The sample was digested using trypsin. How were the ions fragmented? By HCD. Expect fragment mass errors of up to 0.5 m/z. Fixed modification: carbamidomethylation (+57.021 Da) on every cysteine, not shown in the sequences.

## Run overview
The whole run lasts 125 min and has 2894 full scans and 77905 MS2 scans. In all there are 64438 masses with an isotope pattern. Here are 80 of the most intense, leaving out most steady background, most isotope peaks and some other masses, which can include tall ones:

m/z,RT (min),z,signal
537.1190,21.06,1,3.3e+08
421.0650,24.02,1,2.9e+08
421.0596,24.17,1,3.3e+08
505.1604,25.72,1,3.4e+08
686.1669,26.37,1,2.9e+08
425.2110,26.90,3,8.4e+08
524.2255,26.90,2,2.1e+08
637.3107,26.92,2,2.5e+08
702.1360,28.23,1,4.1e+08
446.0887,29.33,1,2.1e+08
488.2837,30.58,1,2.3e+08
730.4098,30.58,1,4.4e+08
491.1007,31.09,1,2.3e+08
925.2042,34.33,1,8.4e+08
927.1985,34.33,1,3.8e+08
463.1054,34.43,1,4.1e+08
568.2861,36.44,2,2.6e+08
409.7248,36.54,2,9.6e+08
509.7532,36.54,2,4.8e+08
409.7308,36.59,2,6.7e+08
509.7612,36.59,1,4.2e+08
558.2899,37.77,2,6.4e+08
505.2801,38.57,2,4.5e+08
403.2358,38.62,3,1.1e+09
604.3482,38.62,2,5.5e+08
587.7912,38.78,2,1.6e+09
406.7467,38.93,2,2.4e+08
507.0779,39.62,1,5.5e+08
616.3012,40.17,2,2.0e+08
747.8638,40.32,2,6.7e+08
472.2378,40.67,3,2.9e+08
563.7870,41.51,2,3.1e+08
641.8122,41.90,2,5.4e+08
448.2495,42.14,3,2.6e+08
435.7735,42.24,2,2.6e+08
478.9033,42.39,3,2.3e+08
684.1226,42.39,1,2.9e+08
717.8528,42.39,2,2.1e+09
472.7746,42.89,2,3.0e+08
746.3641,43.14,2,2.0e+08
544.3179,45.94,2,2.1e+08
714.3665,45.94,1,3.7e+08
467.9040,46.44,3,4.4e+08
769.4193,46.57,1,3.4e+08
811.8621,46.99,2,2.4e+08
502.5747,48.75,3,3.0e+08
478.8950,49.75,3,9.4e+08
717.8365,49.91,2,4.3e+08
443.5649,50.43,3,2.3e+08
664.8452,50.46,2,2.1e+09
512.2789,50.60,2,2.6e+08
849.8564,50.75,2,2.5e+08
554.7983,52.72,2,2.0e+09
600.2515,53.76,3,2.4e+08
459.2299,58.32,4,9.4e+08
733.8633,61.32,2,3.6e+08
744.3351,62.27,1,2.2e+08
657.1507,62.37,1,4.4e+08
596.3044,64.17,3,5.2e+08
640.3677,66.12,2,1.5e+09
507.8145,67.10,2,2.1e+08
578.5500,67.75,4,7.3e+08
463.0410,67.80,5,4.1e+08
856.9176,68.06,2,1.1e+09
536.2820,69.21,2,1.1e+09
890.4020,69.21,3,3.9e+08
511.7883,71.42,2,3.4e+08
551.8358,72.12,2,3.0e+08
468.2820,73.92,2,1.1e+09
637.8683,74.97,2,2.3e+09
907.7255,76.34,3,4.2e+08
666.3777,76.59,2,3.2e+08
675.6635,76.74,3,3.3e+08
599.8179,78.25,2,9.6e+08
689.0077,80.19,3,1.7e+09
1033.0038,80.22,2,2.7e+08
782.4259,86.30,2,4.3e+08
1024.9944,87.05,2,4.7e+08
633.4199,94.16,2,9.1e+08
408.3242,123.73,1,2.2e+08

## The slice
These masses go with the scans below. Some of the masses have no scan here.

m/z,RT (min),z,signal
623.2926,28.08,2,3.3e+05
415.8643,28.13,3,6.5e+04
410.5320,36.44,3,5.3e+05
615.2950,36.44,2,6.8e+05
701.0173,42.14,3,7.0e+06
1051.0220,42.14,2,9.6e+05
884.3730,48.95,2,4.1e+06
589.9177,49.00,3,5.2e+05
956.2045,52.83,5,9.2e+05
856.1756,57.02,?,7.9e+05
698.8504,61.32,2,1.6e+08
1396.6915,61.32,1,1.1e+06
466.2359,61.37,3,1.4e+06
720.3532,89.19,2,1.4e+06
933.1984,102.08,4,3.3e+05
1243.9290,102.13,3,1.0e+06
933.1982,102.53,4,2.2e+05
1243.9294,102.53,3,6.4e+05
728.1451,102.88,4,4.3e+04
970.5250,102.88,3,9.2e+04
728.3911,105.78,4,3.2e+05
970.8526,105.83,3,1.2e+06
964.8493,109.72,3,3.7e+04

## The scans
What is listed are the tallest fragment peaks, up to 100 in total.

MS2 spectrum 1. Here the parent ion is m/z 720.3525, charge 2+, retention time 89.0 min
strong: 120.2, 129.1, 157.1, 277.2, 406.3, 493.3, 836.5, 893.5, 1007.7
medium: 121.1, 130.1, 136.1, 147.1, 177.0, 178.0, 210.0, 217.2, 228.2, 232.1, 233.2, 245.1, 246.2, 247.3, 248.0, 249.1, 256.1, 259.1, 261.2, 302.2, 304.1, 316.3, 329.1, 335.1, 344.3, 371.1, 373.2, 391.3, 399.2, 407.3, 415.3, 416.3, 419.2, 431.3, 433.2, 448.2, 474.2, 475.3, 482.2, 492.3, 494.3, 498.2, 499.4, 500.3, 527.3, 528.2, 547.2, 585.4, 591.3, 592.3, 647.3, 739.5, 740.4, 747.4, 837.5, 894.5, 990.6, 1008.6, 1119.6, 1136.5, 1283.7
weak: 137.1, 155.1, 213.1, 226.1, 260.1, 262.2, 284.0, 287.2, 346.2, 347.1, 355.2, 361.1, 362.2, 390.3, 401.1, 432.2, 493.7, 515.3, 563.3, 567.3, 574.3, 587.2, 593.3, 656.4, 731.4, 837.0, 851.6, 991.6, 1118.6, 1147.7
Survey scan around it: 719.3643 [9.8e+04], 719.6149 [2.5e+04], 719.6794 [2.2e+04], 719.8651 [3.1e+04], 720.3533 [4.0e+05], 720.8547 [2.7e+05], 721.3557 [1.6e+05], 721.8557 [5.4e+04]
Ranked matches:
1. [Carbamyl]-IFENGPFVSCVK [0.80]
2. anything else [0.20]
Peaks accounted for:
- y1 +K, 147.1
- y2 +V, 246.2
- y3 +C, 406.3
- y4 +S, 493.3
- y5 +V, 592.3
- y6 +F, 739.5
- y7 +P, 836.5
- y8 +G, 893.5
- y9 +N, 1007.7
- y10 +E, 1136.5
- y11 +F, 1283.7
- b1 +[Carbamyl]-I, 157.1
- b2 +F, 304.1
- b3 +E, 433.2
- b4 +N, 547.2
- y2-H2O, 228.2
- y4-H2O, 475.3
- y5-H2O, 574.3
- y10-H2O, 1118.6
- y10-NH3, 1119.6
- b3-H2O, 415.3
- b3-NH3, 416.3
- b5-NH3, 587.2
- a1, 129.1
- imm F, 120.2
- y3 M+1, 407.3
- y5 M+1, 593.3
- y6 M+1, 740.4
- y8 M+1, 894.5
- y9 M+1, 1008.6

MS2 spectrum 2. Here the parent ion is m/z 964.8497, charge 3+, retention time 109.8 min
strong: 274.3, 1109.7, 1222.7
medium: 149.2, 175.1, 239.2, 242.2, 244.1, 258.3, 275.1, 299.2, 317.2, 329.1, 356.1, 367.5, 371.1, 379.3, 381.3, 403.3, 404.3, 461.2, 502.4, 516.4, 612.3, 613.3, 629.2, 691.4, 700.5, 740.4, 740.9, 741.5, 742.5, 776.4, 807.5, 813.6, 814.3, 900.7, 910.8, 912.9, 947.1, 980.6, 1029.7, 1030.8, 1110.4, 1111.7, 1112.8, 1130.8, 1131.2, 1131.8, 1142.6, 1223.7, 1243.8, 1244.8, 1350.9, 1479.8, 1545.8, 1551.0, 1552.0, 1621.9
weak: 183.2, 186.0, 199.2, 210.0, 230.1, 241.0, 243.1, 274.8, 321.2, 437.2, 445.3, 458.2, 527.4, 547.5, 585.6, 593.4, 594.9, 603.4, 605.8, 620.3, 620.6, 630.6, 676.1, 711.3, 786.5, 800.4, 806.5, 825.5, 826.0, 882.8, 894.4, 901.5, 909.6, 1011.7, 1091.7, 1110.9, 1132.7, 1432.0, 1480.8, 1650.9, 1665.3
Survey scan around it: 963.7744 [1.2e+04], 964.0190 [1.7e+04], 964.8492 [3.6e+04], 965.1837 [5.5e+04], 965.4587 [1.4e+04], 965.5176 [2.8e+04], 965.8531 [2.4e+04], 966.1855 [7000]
Ranked matches:
1. VN[Ammonia-loss]GRPLADSSELQEAVLTESALLLEVR [0.65]
2. anything else [0.35]
Peaks accounted for:
- y1 +R, 175.1
- y2 +V, 274.3
- y3 +E, 403.3
- y4 +L, 516.4
- y7 +ALL, 813.6
- y8 +S, 900.7
- y9 +E, 1029.7
- y10 +T, 1130.8
- y11 +L, 1243.8
- b7, 691.4
- b8 +D, 806.5
- b10 +SS, 980.6
- b11 +E, 1109.7
- b12 +L, 1222.7
- b13(2+) +Q, 676.1
- b14 +E, 1479.8
- b14(2+), 740.4
- b16(2+) +AV, 825.5
- y9-H2O, 1011.7
- b11-H2O, 1091.7
- a16, 1621.9
- y8 M+1, 901.5
- y9 M+1, 1030.8
- b12 M+1, 1223.7
- b14 M+1, 1480.8

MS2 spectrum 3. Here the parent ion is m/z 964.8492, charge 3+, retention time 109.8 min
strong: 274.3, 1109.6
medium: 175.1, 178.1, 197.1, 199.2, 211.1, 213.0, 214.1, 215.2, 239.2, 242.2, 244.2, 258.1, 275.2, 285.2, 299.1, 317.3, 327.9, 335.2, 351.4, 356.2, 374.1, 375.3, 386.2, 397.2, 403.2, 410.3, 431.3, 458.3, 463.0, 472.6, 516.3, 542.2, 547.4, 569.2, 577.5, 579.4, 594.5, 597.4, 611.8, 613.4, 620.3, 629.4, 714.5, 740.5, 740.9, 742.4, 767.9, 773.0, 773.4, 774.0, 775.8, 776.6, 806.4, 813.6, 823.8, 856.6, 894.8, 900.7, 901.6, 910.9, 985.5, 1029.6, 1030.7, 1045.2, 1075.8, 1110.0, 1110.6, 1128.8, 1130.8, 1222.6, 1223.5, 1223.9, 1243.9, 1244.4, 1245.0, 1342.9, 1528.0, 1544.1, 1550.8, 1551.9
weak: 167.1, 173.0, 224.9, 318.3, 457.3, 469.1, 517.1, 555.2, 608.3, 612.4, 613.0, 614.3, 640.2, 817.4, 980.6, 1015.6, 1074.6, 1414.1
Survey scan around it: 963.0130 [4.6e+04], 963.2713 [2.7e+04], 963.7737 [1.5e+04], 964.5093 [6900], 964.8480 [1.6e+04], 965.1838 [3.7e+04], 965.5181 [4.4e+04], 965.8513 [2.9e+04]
Ranked matches: no peptide assigned

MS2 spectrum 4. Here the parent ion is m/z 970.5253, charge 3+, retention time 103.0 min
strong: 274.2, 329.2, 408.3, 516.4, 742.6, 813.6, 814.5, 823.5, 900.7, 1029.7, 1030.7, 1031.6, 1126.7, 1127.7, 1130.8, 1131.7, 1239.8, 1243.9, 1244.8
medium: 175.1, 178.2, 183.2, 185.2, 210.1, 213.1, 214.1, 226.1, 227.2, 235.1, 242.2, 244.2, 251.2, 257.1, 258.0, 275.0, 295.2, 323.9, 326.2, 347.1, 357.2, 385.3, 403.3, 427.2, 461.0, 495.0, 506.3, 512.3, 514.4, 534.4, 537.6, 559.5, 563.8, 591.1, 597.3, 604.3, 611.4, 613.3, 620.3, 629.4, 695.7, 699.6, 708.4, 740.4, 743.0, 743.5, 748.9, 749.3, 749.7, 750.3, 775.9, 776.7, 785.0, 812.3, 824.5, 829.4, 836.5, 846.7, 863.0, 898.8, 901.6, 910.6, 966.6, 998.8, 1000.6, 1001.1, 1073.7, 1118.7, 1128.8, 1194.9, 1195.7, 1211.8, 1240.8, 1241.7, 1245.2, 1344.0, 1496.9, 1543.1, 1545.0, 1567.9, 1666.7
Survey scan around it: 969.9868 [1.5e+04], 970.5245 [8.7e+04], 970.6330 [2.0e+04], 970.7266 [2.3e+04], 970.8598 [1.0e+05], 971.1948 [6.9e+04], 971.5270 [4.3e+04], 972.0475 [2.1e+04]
Ranked matches:
1. VNGRPLADSSELQEAVLTESALLLEVR [0.99]
Peaks accounted for:
- y1 +R, 175.1
- y2 +V, 274.2
- y3 +E, 403.3
- y4 +L, 516.4
- y5 +L, 629.4
- y6 +L, 742.6
- y7 +A, 813.6
- y8 +S, 900.7
- y9 +E, 1029.7
- y10 +T, 1130.8
- y11 +L, 1243.9
- y14 +EAV, 1543.1
- y18(2+), 1000.6
- b7, 708.4
- b8 +D, 823.5
- b9 +S, 910.6
- b11 +SE, 1126.7
- b11(2+), 563.8
- b12 +L, 1239.8
- b14 +QE, 1496.9
- b14(2+), 748.9
- b15 +A, 1567.9
- b12(2+) or b6-NH3, 620.3
- b8 M+1, 824.5
- y8 M+1, 901.6
- y9 M+1, 1030.7
- b11 M+1, 1127.7
- y10 M+1, 1131.7
- b12 M+1, 1240.8
- y11 M+1, 1244.8

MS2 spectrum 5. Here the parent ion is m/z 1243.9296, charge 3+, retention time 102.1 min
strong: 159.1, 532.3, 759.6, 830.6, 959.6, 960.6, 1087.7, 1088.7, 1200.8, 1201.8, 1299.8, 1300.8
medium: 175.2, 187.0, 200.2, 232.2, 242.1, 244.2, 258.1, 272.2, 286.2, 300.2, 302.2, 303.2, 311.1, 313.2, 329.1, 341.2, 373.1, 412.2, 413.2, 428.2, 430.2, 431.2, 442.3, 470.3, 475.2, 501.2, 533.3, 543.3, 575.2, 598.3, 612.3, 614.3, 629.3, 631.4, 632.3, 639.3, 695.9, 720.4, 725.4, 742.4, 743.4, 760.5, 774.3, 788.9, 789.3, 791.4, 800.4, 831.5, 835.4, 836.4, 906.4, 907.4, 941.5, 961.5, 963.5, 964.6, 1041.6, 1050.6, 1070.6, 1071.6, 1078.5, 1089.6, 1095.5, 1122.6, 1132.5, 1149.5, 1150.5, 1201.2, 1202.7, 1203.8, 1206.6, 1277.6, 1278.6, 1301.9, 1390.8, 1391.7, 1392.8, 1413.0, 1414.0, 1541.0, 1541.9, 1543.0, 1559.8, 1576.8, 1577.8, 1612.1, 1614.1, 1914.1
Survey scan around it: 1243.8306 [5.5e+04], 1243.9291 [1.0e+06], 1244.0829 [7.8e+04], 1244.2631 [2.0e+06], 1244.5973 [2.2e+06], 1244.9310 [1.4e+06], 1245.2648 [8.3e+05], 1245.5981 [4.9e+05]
Ranked matches:
1. APGNYCQDGWQLWIQDGEAQLVIQEAQVTQAGR [0.99]
Peaks accounted for:
- y1 +R, 175.2
- y2 +G, 232.2
- y3 +A, 303.2
- y4 +Q, 431.2
- y5 +T, 532.3
- y6 +V, 631.4
- y7 +Q, 759.6
- y8 +A, 830.6
- y9 +E, 959.6
- y10 +Q, 1087.7
- y11 +I, 1200.8
- y12 +V, 1299.8
- y14 +QL, 1541.0
- y15 +A, 1612.1
- b7, 791.4
- b8 +D, 906.4
- b9 +G, 963.5
- b10 +W, 1149.5
- b11 +Q, 1277.6
- b11(2+), 639.3
- b12 +L, 1390.8
- b12(2+), 695.9
- b13 +W, 1576.8
- b19(2+), 1095.5
- y3-NH3, 286.2
- y7-NH3, 742.4
- y9-H2O, 941.5
- y10-NH3, 1070.6
- b7-NH3, 774.3
- b10-NH3, 1132.5
- b13-NH3, 1559.8
- b20-H2O(2+), 1150.5
- a5, 475.2
- y13 or y25(2+), 1413.0
- imm W, 159.1
- y5 M+1, 533.3
- y6 M+1, 632.3
- y7-NH3 M+1, 743.4
- y7 M+1, 760.5
- y8 M+1, 831.5
- b8 M+1, 907.4
- y9 M+1, 960.6
- b9 M+1, 964.6
- y10-NH3 M+1, 1071.6
- y10 M+1, 1088.7
- y12 M+1, 1300.8
- b12 M+1, 1391.7
- b13 M+1, 1577.8

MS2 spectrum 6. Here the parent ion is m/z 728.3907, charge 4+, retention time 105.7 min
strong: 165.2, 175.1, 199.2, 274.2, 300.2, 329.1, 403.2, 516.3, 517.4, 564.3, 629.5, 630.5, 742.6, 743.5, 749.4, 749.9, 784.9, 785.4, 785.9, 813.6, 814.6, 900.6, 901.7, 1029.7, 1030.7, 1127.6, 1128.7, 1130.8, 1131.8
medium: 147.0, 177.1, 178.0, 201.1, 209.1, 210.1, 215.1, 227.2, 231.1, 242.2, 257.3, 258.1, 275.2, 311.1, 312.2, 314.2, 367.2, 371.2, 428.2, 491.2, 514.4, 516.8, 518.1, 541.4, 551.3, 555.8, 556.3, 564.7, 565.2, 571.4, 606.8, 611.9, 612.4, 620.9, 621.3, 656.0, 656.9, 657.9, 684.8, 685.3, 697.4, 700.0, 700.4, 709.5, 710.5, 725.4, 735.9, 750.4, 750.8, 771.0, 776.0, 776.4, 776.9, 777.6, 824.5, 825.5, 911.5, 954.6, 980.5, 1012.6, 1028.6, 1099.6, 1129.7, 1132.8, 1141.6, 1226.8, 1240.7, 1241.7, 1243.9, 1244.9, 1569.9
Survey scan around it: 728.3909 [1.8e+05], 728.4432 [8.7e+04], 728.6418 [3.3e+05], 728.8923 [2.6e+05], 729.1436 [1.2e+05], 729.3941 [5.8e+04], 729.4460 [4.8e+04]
Relative to scan 4, the neutral mass is about 0.98 Da heavier. The peaks in common include scan 4's y4, y5, y6, y7, y8, y9, y10 and y11.
Ranked matches:
1. VN[Deamidated]GRPLADSSELQEAVLTESALLLEVR [0.98]
Peaks accounted for:
- y1 +R, 175.1
- y2 +V, 274.2
- y3 +E, 403.2
- y4 +L, 516.3
- y5 +L, 629.5
- y6 +L, 742.6
- y7 +A, 813.6
- y8 +S, 900.6
- y9 +E, 1029.7
- y10 +T, 1130.8
- y11 +L, 1243.9
- b7, 709.5
- b8 +D, 824.5
- b9 +S, 911.5
- b11 +SE, 1127.6
- b11(2+), 564.3
- b12 +L, 1240.7
- b12(2+), 620.9
- b13(2+) +Q, 684.8
- b14(2+) +E, 749.9
- b15(2+) +A, 784.9
- b22(2+), 1141.6
- y2-NH3, 257.3
- y9-NH3, 1012.6
- y11-NH3, 1226.8
- b10-H2O, 980.5
- b15-H2O(2+), 776.0
- a11, 1099.6
- y5 M+1, 630.5
- y6 M+1, 743.5
- y7 M+1, 814.6
- b8 M+1, 825.5
- y8 M+1, 901.7
- y9 M+1, 1030.7
- b11 M+1, 1128.7
- y10 M+1, 1131.8
- b12 M+1, 1241.7
- y11 M+1, 1244.9

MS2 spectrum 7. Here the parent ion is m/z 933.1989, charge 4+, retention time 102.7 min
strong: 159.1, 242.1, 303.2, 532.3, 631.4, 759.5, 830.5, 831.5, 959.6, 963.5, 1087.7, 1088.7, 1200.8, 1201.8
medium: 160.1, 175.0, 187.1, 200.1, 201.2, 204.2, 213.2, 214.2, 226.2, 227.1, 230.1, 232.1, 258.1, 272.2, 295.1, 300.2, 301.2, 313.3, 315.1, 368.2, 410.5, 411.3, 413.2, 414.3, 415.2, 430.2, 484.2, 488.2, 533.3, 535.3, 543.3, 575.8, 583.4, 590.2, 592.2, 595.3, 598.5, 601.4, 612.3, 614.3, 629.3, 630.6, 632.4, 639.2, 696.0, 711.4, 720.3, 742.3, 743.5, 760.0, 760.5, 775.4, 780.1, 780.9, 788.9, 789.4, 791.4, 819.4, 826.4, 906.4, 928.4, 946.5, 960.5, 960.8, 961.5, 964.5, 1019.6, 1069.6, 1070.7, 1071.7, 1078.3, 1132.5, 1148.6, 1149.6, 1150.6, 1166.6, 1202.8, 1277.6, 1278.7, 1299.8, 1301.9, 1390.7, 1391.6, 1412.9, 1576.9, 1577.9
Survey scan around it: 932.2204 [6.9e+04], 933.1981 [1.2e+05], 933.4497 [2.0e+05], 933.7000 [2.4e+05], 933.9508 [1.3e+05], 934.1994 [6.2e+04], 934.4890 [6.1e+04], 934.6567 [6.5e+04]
Same neutral mass as scan 5, in a different charge state. Recurring here: that scan's y5, y6, y7, y8, y9, y10, y11 and y12.
Ranked matches:
1. APGNYCQDGWQLWIQDGEAQLVIQEAQVTQAGR [0.98]
Peaks accounted for:
- y2 +GR, 232.1
- y3 +A, 303.2
- y5 +TQ, 532.3
- y6 +V, 631.4
- y7 +Q, 759.5
- y8 +A, 830.5
- y9 +E, 959.6
- y10 +Q, 1087.7
- y11 +I, 1200.8
- y12 +V, 1299.8
- b3 +APG, 226.2
- b7, 791.4
- b8 +D, 906.4
- b9 +G, 963.5
- b10 +W, 1149.6
- b11 +Q, 1277.6
- b12 +L, 1390.7
- b13 +W, 1576.9
- y4-NH3, 414.3
- b9-NH3, 946.5
- b10-NH3, 1132.5
- y13 or y25(2+), 1412.9
- imm W, 159.1
- y5 M+1, 533.3
- y8 M+1, 831.5
- y9 M+1, 960.5
- b9 M+1, 964.5
- y10 M+1, 1088.7
- b10 M+1, 1150.6
- y11 M+1, 1201.8
- b11 M+1, 1278.7
- b12 M+1, 1391.6
- b13 M+1, 1577.9

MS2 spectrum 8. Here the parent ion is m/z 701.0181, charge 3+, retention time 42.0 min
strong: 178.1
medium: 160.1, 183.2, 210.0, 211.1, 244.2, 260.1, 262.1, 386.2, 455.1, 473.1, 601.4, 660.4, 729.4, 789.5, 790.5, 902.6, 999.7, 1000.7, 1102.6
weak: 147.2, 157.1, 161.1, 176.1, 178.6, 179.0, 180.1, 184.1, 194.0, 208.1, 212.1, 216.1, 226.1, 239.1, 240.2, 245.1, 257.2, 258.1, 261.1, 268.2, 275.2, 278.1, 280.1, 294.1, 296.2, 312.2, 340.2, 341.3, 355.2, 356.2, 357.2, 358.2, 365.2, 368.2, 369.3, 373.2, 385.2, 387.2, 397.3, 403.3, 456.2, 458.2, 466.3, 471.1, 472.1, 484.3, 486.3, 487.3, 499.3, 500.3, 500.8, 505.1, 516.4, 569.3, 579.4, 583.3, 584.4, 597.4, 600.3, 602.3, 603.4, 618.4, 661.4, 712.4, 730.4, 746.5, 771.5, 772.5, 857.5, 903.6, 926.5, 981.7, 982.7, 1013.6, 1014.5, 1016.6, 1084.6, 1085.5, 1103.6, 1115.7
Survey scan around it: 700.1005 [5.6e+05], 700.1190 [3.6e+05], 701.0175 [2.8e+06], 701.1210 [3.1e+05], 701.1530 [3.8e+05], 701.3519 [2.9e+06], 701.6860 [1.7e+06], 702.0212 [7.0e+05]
Ranked matches:
1. KDEIDQQSSAPLEGSLQQK [0.99]
Peaks accounted for:
- y1 +K, 147.2
- y2 +Q, 275.2
- y3 +Q, 403.3
- y5 +SL, 603.4
- y6 +G, 660.4
- y7 +E, 789.5
- y8 +L, 902.6
- y9 +P, 999.7
- y11(2+) +SA, 579.4
- b2 +KD, 244.2
- b3 +E, 373.2
- b4 +I, 486.3
- b5 +D, 601.4
- b6 +Q, 729.4
- b7 +Q, 857.5
- b10 +SSA, 1102.6
- y3-H2O, 385.2
- y7-H2O, 771.5
- y7-NH3, 772.5
- b3-H2O, 355.2
- b3-H2O(2+), 178.1
- b5-H2O, 583.3
- b10-H2O, 1084.6
- b4 M+1, 487.3
- b5 M+1, 602.3
- y6 M+1, 661.4
- b6 M+1, 730.4
- y7 M+1, 790.5
- y8 M+1, 903.6
- y9 M+1, 1000.7
- b10 M+1, 1103.6

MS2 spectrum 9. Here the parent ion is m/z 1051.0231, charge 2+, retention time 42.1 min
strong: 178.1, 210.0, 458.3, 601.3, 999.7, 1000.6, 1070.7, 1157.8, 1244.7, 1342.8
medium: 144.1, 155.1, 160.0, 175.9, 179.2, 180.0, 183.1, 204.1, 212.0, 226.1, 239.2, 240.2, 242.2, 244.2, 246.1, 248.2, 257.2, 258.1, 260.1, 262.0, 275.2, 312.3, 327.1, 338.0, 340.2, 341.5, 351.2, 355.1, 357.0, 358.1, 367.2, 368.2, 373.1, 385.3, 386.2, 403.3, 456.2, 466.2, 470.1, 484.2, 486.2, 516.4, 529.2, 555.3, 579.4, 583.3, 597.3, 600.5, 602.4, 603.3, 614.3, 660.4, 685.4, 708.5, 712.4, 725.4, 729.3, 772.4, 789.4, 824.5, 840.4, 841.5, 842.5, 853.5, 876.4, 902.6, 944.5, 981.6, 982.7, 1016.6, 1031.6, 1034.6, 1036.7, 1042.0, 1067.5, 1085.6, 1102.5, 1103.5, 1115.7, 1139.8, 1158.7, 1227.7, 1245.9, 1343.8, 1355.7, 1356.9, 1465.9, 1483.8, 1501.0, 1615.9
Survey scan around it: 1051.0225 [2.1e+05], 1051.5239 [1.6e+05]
The same neutral mass as scan 8, at another charge and at about the same time. Shared peaks include that scan's y2, y3, y5, y6, y7, y8, y9 and y11(2+).
Ranked matches:
1. KDEIDQQSSAPLEGSLQQK [0.99]
Peaks accounted for:
- y2 +QK, 275.2
- y3 +Q, 403.3
- y4 +L, 516.4
- y5 +S, 603.3
- y6 +G, 660.4
- y7 +E, 789.4
- y8 +L, 902.6
- y9 +P, 999.7
- y10 +A, 1070.7
- y11 +S, 1157.8
- y11(2+), 579.4
- y12 +S, 1244.7
- y15 +DQQ, 1615.9
- b2 +KD, 244.2
- b3 +E, 373.1
- b4 +I, 486.2
- b5 +D, 601.3
- b6 +Q, 729.3
- b8 +QS, 944.5
- b9 +S, 1031.6
- b10 +A, 1102.5
- y2-H2O, 257.2
- y3-H2O, 385.3
- y7-NH3, 772.4
- y9-H2O, 981.6
- y12-NH3, 1227.7
- y13-NH3, 1355.7
- y14-NH3, 1483.8
- b2-H2O, 226.1
- b3-H2O, 355.1
- b5-H2O, 583.3
- b6-NH3, 712.4
- b7-NH3, 840.4
- b10-NH3, 1085.6
- a4, 458.3
- precursor-H2O(2+), 1042.0
- b5 M+1, 602.4
- y9 M+1, 1000.6
- b10 M+1, 1103.5
- y11 M+1, 1158.7
- y12 M+1, 1245.9
- y13-NH3 M+1, 1356.9

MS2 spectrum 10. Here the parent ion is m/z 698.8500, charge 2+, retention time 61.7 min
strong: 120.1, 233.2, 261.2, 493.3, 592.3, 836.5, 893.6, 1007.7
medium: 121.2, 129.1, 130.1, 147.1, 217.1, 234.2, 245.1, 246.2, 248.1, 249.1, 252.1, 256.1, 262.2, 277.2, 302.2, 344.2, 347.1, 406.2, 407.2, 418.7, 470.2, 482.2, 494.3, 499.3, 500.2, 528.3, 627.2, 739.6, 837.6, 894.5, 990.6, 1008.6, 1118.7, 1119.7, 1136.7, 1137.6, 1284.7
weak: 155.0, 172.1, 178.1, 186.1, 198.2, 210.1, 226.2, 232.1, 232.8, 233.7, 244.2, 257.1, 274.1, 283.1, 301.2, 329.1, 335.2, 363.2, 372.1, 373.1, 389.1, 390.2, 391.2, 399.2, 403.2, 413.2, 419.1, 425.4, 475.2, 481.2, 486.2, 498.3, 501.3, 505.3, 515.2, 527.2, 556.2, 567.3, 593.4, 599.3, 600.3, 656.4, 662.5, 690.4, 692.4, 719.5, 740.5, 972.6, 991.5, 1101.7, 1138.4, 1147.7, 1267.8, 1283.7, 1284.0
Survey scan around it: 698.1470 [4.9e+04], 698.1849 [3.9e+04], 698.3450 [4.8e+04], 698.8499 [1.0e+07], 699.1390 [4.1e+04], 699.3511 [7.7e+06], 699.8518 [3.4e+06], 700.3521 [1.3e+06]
Ranked matches:
1. IFENGPFVSCVK [0.99]
Peaks accounted for:
- y1 +K, 147.1
- y3 +CV, 406.2
- y4 +S, 493.3
- y5 +V, 592.3
- y6 +F, 739.6
- y7 +P, 836.5
- y7(2+), 418.7
- y8 +G, 893.6
- y9 +N, 1007.7
- y10 +E, 1136.7
- y11 +F, 1283.7
- b2 +IF, 261.2
- b3 +E, 390.2
- y9-NH3, 990.6
- y10-H2O, 1118.7
- y10-NH3, 1119.7
- a2, 233.2
- imm F, 120.1
- y3 M+1, 407.2
- y4 M+1, 494.3
- y5 M+1, 593.4
- y6 M+1, 740.5
- y7 M+1, 837.6
- y8 M+1, 894.5
- y9 M+1, 1008.6
- y10 M+1, 1137.6

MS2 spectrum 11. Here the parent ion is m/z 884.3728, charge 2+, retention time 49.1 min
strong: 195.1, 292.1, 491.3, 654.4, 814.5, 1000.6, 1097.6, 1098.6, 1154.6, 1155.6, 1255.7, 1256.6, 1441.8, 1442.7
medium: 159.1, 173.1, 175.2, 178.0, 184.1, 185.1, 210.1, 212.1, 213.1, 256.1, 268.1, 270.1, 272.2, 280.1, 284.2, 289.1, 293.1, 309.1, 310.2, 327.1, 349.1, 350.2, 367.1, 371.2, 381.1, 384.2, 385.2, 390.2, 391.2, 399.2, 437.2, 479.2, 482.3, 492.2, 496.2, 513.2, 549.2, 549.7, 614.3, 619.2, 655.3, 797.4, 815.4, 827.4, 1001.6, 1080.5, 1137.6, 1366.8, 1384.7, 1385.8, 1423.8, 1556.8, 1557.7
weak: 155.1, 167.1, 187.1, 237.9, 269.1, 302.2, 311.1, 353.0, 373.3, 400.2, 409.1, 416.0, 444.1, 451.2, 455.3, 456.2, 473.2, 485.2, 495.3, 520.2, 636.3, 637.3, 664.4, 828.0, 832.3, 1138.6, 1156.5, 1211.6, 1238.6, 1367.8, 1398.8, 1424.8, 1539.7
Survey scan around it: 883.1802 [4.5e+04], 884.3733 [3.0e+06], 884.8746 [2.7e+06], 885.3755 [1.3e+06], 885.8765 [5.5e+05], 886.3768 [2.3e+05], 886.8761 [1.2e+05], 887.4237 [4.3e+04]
Ranked matches:
1. NPDGETGPWCYTTNR [0.99]
Peaks accounted for:
- y1 +R, 175.2
- y2 +N, 289.1
- y3 +T, 390.2
- y4 +T, 491.3
- y5 +Y, 654.4
- y6 +C, 814.5
- y7 +W, 1000.6
- y8 +P, 1097.6
- y9 +G, 1154.6
- y10 +T, 1255.7
- y11 +E, 1384.7
- y12 +G, 1441.8
- y13 +D, 1556.8
- y14(2+) +P, 827.4
- b2 +NP, 212.1
- b3 +D, 327.1
- b4 +G, 384.2
- b5 +E, 513.2
- b6 +T, 614.3
- y2-NH3, 272.2
- y3-NH3, 373.3
- y6-NH3, 797.4
- y8-NH3, 1080.5
- y9-NH3, 1137.6
- y10-NH3, 1238.6
- y11-H2O, 1366.8
- y12-H2O, 1423.8
- y13-NH3, 1539.7
- b2-NH3, 195.1
- b3-H2O, 309.1
- b3-NH3, 310.2
- b4-NH3, 367.1
- b5-H2O, 495.3
- b5-NH3, 496.2
- a2, 184.1
- imm W, 159.1
- y3 M+1, 391.2
- y4 M+1, 492.2
- y5 M+1, 655.3
- y6 M+1, 815.4
- y7 M+1, 1001.6
- y8 M+1, 1098.6
- y9-NH3 M+1, 1138.6
- y9 M+1, 1155.6
- y10 M+1, 1256.6
- y11-H2O M+1, 1367.8
- y11 M+1, 1385.8
- y12 M+1, 1442.7
- y13 M+1, 1557.7

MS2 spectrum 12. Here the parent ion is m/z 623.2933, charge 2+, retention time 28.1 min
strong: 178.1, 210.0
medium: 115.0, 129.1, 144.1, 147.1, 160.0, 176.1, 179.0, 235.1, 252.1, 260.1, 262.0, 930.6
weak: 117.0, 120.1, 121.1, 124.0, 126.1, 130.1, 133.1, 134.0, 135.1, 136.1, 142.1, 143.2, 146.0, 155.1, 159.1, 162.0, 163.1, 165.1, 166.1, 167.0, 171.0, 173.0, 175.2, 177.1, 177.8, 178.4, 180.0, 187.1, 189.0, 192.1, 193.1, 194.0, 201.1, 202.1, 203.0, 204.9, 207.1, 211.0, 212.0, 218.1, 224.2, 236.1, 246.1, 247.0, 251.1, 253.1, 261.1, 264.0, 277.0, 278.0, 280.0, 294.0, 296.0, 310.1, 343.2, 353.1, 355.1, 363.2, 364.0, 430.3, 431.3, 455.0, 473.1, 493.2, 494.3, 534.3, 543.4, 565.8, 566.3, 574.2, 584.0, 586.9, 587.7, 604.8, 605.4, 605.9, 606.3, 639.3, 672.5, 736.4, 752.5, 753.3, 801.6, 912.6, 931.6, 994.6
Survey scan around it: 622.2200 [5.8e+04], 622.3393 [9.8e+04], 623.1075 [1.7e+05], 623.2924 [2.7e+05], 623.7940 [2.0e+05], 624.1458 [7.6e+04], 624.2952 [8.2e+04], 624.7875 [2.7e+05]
Ranked matches:
1. NHEEEISM[Oxidation]LK [0.90]
Peaks accounted for:
- y1 +K, 147.1
- y2 +L, 260.1
- y4 +SM[Oxidation], 494.3
- y8, 994.6
- b2 +NH, 252.1
- b5 +EEE, 639.3
- y1-H2O, 129.1
- b2-NH3, 235.1
- b3-NH3, 364.0

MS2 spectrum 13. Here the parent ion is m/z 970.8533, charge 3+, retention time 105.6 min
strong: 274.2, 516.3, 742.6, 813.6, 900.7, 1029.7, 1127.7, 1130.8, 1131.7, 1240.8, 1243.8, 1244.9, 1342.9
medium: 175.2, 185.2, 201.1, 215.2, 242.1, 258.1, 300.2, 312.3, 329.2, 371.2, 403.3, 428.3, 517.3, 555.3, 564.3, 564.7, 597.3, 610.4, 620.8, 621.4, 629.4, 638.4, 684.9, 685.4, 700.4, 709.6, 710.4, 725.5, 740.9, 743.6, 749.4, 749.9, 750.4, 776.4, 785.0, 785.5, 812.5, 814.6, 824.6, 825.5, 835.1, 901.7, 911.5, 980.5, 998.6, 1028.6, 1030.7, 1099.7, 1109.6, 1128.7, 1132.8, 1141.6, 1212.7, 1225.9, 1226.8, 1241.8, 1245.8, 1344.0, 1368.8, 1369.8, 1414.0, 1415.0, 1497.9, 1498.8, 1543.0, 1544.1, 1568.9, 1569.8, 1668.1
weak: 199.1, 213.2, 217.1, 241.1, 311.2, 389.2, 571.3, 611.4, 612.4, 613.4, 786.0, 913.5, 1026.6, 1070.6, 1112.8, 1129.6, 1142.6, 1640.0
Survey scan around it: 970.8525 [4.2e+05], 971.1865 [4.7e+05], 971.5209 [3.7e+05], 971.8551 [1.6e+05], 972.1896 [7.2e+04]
Same neutral mass as scan 6, at another charge and at about the same time. Shared peaks include that scan's y4, y5, y6, y7, y8, y9, y10 and y11.
Ranked matches:
1. VN[Deamidated]GRPLADSSELQEAVLTESALLLEVR [0.95]
Peaks accounted for:
- y1 +R, 175.2
- y2 +V, 274.2
- y3 +E, 403.3
- y4 +L, 516.3
- y5 +L, 629.4
- y6 +L, 742.6
- y7 +A, 813.6
- y8 +S, 900.7
- y9 +E, 1029.7
- y10 +T, 1130.8
- y11 +L, 1243.8
- y12 +V, 1342.9
- y13 +A, 1414.0
- y14 +E, 1543.0
- b2 +VN[Deamidated], 215.2
- b4 +GR, 428.3
- b6 +PL, 638.4
- b7 +A, 709.6
- b8 +D, 824.6
- b9 +S, 911.5
- b10 +S, 998.6
- b11 +E, 1127.7
- b11(2+), 564.3
- b12 +L, 1240.8
- b12(2+), 620.8
- b13(2+) +Q, 684.9
- b14 +E, 1497.9
- b14(2+), 749.4
- b15 +A, 1568.9
- b15(2+), 785.0
- b16 +V, 1668.1
- b22(2+), 1141.6
- y10-H2O, 1112.8
- y11-H2O, 1225.9
- b10-H2O, 980.5
- b11-H2O, 1109.6
- a12, 1212.7
- y4 M+1, 517.3
- y6 M+1, 743.6
- y7 M+1, 814.6
- b8 M+1, 825.5
- y8 M+1, 901.7
- y9 M+1, 1030.7
- b11 M+1, 1128.7
- y10 M+1, 1131.7
- b12 M+1, 1241.8
- y11 M+1, 1244.9
- y12 M+1, 1344.0
- y13 M+1, 1415.0
- b14 M+1, 1498.8
- y14 M+1, 1544.1
- b15 M+1, 1569.8

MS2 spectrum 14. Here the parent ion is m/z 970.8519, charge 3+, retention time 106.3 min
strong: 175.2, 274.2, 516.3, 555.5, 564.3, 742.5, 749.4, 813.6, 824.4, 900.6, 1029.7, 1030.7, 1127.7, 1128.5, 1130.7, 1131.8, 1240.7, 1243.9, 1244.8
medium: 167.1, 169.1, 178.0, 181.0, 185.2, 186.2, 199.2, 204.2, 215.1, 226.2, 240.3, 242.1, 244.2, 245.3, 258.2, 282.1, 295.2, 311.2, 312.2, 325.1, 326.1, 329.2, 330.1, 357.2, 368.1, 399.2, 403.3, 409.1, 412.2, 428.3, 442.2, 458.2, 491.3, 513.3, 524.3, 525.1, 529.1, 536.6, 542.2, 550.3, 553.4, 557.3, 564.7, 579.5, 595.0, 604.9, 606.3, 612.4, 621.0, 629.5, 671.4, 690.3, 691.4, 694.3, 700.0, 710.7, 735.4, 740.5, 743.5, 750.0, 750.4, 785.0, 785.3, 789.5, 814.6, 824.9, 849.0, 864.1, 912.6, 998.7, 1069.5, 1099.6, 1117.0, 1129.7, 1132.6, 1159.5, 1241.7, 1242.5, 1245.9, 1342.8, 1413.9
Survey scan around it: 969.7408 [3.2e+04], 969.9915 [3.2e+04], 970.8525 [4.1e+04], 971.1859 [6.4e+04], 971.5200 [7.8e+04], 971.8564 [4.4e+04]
Same neutral mass as scan 6, at another charge. Recurring here: that scan's y4, y5, y6, y7, y8, y9, y10 and y11.
Ranked matches:
1. VN[Deamidated]GRPLADSSELQEAVLTESALLLEVR [0.95]
Peaks accounted for:
- y1 +R, 175.2
- y2 +V, 274.2
- y3 +E, 403.3
- y4 +L, 516.3
- y5 +L, 629.5
- y6 +L, 742.5
- y7 +A, 813.6
- y8 +S, 900.6
- y9 +E, 1029.7
- y10 +T, 1130.7
- y11 +L, 1243.9
- y12 +V, 1342.8
- y13 +A, 1413.9
- y23(2+), 1242.5
- b2 +VN[Deamidated], 215.1
- b4 +GR, 428.3
- b8, 824.4
- b11 +SSE, 1127.7
- b11(2+), 564.3
- b12 +L, 1240.7
- b12(2+), 621.0
- b14(2+) +QE, 749.4
- b15(2+) +A, 785.0
- y5-NH3, 612.4
- a3, 244.2
- a11, 1099.6
- y7 M+1, 814.6
- y9 M+1, 1030.7
- b11 M+1, 1128.5
- y10 M+1, 1131.8
- b12 M+1, 1241.7
- y11 M+1, 1244.8

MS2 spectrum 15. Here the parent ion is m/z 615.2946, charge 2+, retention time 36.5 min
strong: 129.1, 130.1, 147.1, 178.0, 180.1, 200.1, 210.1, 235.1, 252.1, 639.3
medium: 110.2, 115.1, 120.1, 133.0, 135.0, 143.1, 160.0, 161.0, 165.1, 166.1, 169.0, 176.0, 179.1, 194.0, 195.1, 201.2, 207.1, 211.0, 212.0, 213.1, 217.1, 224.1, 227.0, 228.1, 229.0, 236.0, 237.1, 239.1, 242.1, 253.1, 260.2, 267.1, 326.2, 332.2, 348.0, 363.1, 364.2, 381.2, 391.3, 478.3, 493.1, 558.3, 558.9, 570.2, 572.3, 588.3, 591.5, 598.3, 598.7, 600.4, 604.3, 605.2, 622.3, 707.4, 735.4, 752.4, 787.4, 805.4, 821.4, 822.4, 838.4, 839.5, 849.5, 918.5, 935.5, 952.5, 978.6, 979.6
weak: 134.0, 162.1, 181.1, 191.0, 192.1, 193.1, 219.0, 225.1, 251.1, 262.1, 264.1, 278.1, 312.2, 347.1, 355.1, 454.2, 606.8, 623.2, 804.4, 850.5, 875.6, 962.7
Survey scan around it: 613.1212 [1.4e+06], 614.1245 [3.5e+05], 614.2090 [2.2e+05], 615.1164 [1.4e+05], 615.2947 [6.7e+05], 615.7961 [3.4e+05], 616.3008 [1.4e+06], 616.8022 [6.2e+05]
Relative to scan 12, the neutral mass is about 16.00 Da lighter. The peaks in common include that scan's b2, b5, y1 and y2. Shifted by that mass: scan 12's y4 to 478.3, y8 to 978.6.
Ranked matches:
1. NHEEEISMLK [0.99]
Peaks accounted for:
- y1 +K, 147.1
- y2 +L, 260.2
- y3 +M, 391.3
- y4 +S, 478.3
- y7 +EEI, 849.5
- y8 +E, 978.6
- b2 +NH, 252.1
- b3 +E, 381.2
- b5 +EE, 639.3
- b6 +I, 752.4
- b7 +S, 839.5
- y1-H2O, 129.1
- y2-H2O, 242.1
- b2-NH3, 235.1
- b3-H2O, 363.1
- b3-NH3, 364.2
- b4-NH3, 493.1
- b5-NH3, 622.3
- b6-NH3, 735.4
- b7-H2O, 821.4
- b8-H2O, 952.5
- a2, 224.1
- b5-NH3 M+1, 623.2
- b7-H2O M+1, 822.4
- y8 M+1, 979.6

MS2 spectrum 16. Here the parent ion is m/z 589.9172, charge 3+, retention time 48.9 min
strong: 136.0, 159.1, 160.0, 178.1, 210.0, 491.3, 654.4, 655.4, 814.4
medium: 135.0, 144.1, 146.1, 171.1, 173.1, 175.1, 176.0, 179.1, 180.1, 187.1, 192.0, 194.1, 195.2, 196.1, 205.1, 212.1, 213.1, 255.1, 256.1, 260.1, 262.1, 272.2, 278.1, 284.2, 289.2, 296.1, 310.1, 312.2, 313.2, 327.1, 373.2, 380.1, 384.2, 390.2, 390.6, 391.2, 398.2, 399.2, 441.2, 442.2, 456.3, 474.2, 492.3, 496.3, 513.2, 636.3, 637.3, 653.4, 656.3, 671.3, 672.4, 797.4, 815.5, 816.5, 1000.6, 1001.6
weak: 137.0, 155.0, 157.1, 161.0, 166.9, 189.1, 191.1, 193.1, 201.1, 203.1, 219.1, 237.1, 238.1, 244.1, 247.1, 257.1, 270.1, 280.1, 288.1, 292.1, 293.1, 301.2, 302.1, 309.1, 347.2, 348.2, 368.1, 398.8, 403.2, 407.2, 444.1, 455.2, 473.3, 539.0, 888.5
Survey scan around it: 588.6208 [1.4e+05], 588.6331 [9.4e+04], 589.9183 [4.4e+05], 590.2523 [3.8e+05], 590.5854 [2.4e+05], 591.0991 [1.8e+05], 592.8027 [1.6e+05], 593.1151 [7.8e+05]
Same neutral mass as scan 11, at another charge and at about the same time. Shared peaks include scan 11's b5, y1, y2, y3, y4, y5, y6 and y7.
Ranked matches:
1. NPDGETGPWCYTTNR [0.99]
Peaks accounted for:
- y1 +R, 175.1
- y2 +N, 289.2
- y3 +T, 390.2
- y4 +T, 491.3
- y5 +Y, 654.4
- y6 +C, 814.4
- y7 +W, 1000.6
- b2 +NP, 212.1
- b4 +DG, 384.2
- b5 +E, 513.2
- b7 +TG, 671.3
- y2-NH3, 272.2
- y5-H2O, 636.3
- b2-H2O, 194.1
- b7-H2O, 653.4
- b14(2+) or y6-NH3, 797.4
- imm Y, 136.0
- imm W, 159.1
- y4 M+1, 492.3
- y5 M+1, 655.4
- b7 M+1, 672.4
- y6 M+1, 815.5

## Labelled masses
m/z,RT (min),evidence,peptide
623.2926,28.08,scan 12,NHEEEISM[Oxidation]LK
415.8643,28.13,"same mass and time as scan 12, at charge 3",NHEEEISM[Oxidation]LK
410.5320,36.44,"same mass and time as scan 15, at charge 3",NHEEEISMLK
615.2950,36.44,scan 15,NHEEEISMLK
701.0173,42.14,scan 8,KDEIDQQSSAPLEGSLQQK
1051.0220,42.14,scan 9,KDEIDQQSSAPLEGSLQQK
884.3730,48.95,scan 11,NPDGETGPWCYTTNR
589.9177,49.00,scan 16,NPDGETGPWCYTTNR
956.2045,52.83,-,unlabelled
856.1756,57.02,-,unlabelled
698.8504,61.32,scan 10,IFENGPFVSCVK
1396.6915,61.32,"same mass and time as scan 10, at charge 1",IFENGPFVSCVK
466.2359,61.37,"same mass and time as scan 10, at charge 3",IFENGPFVSCVK
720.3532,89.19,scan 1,[Carbamyl]-IFENGPFVSCVK (uncertain)
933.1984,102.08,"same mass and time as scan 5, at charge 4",APGNYCQDGWQLWIQDGEAQLVIQEAQVTQAGR
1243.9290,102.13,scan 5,APGNYCQDGWQLWIQDGEAQLVIQEAQVTQAGR
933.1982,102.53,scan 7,APGNYCQDGWQLWIQDGEAQLVIQEAQVTQAGR
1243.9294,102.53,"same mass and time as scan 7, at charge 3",APGNYCQDGWQLWIQDGEAQLVIQEAQVTQAGR
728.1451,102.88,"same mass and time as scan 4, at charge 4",VNGRPLADSSELQEAVLTESALLLEVR
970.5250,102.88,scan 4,VNGRPLADSSELQEAVLTESALLLEVR
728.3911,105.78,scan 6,VN[Deamidated]GRPLADSSELQEAVLTESALLLEVR
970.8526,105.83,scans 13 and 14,VN[Deamidated]GRPLADSSELQEAVLTESALLLEVR
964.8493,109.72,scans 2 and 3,VN[Ammonia-loss]GRPLADSSELQEAVLTESALLLEVR (uncertain)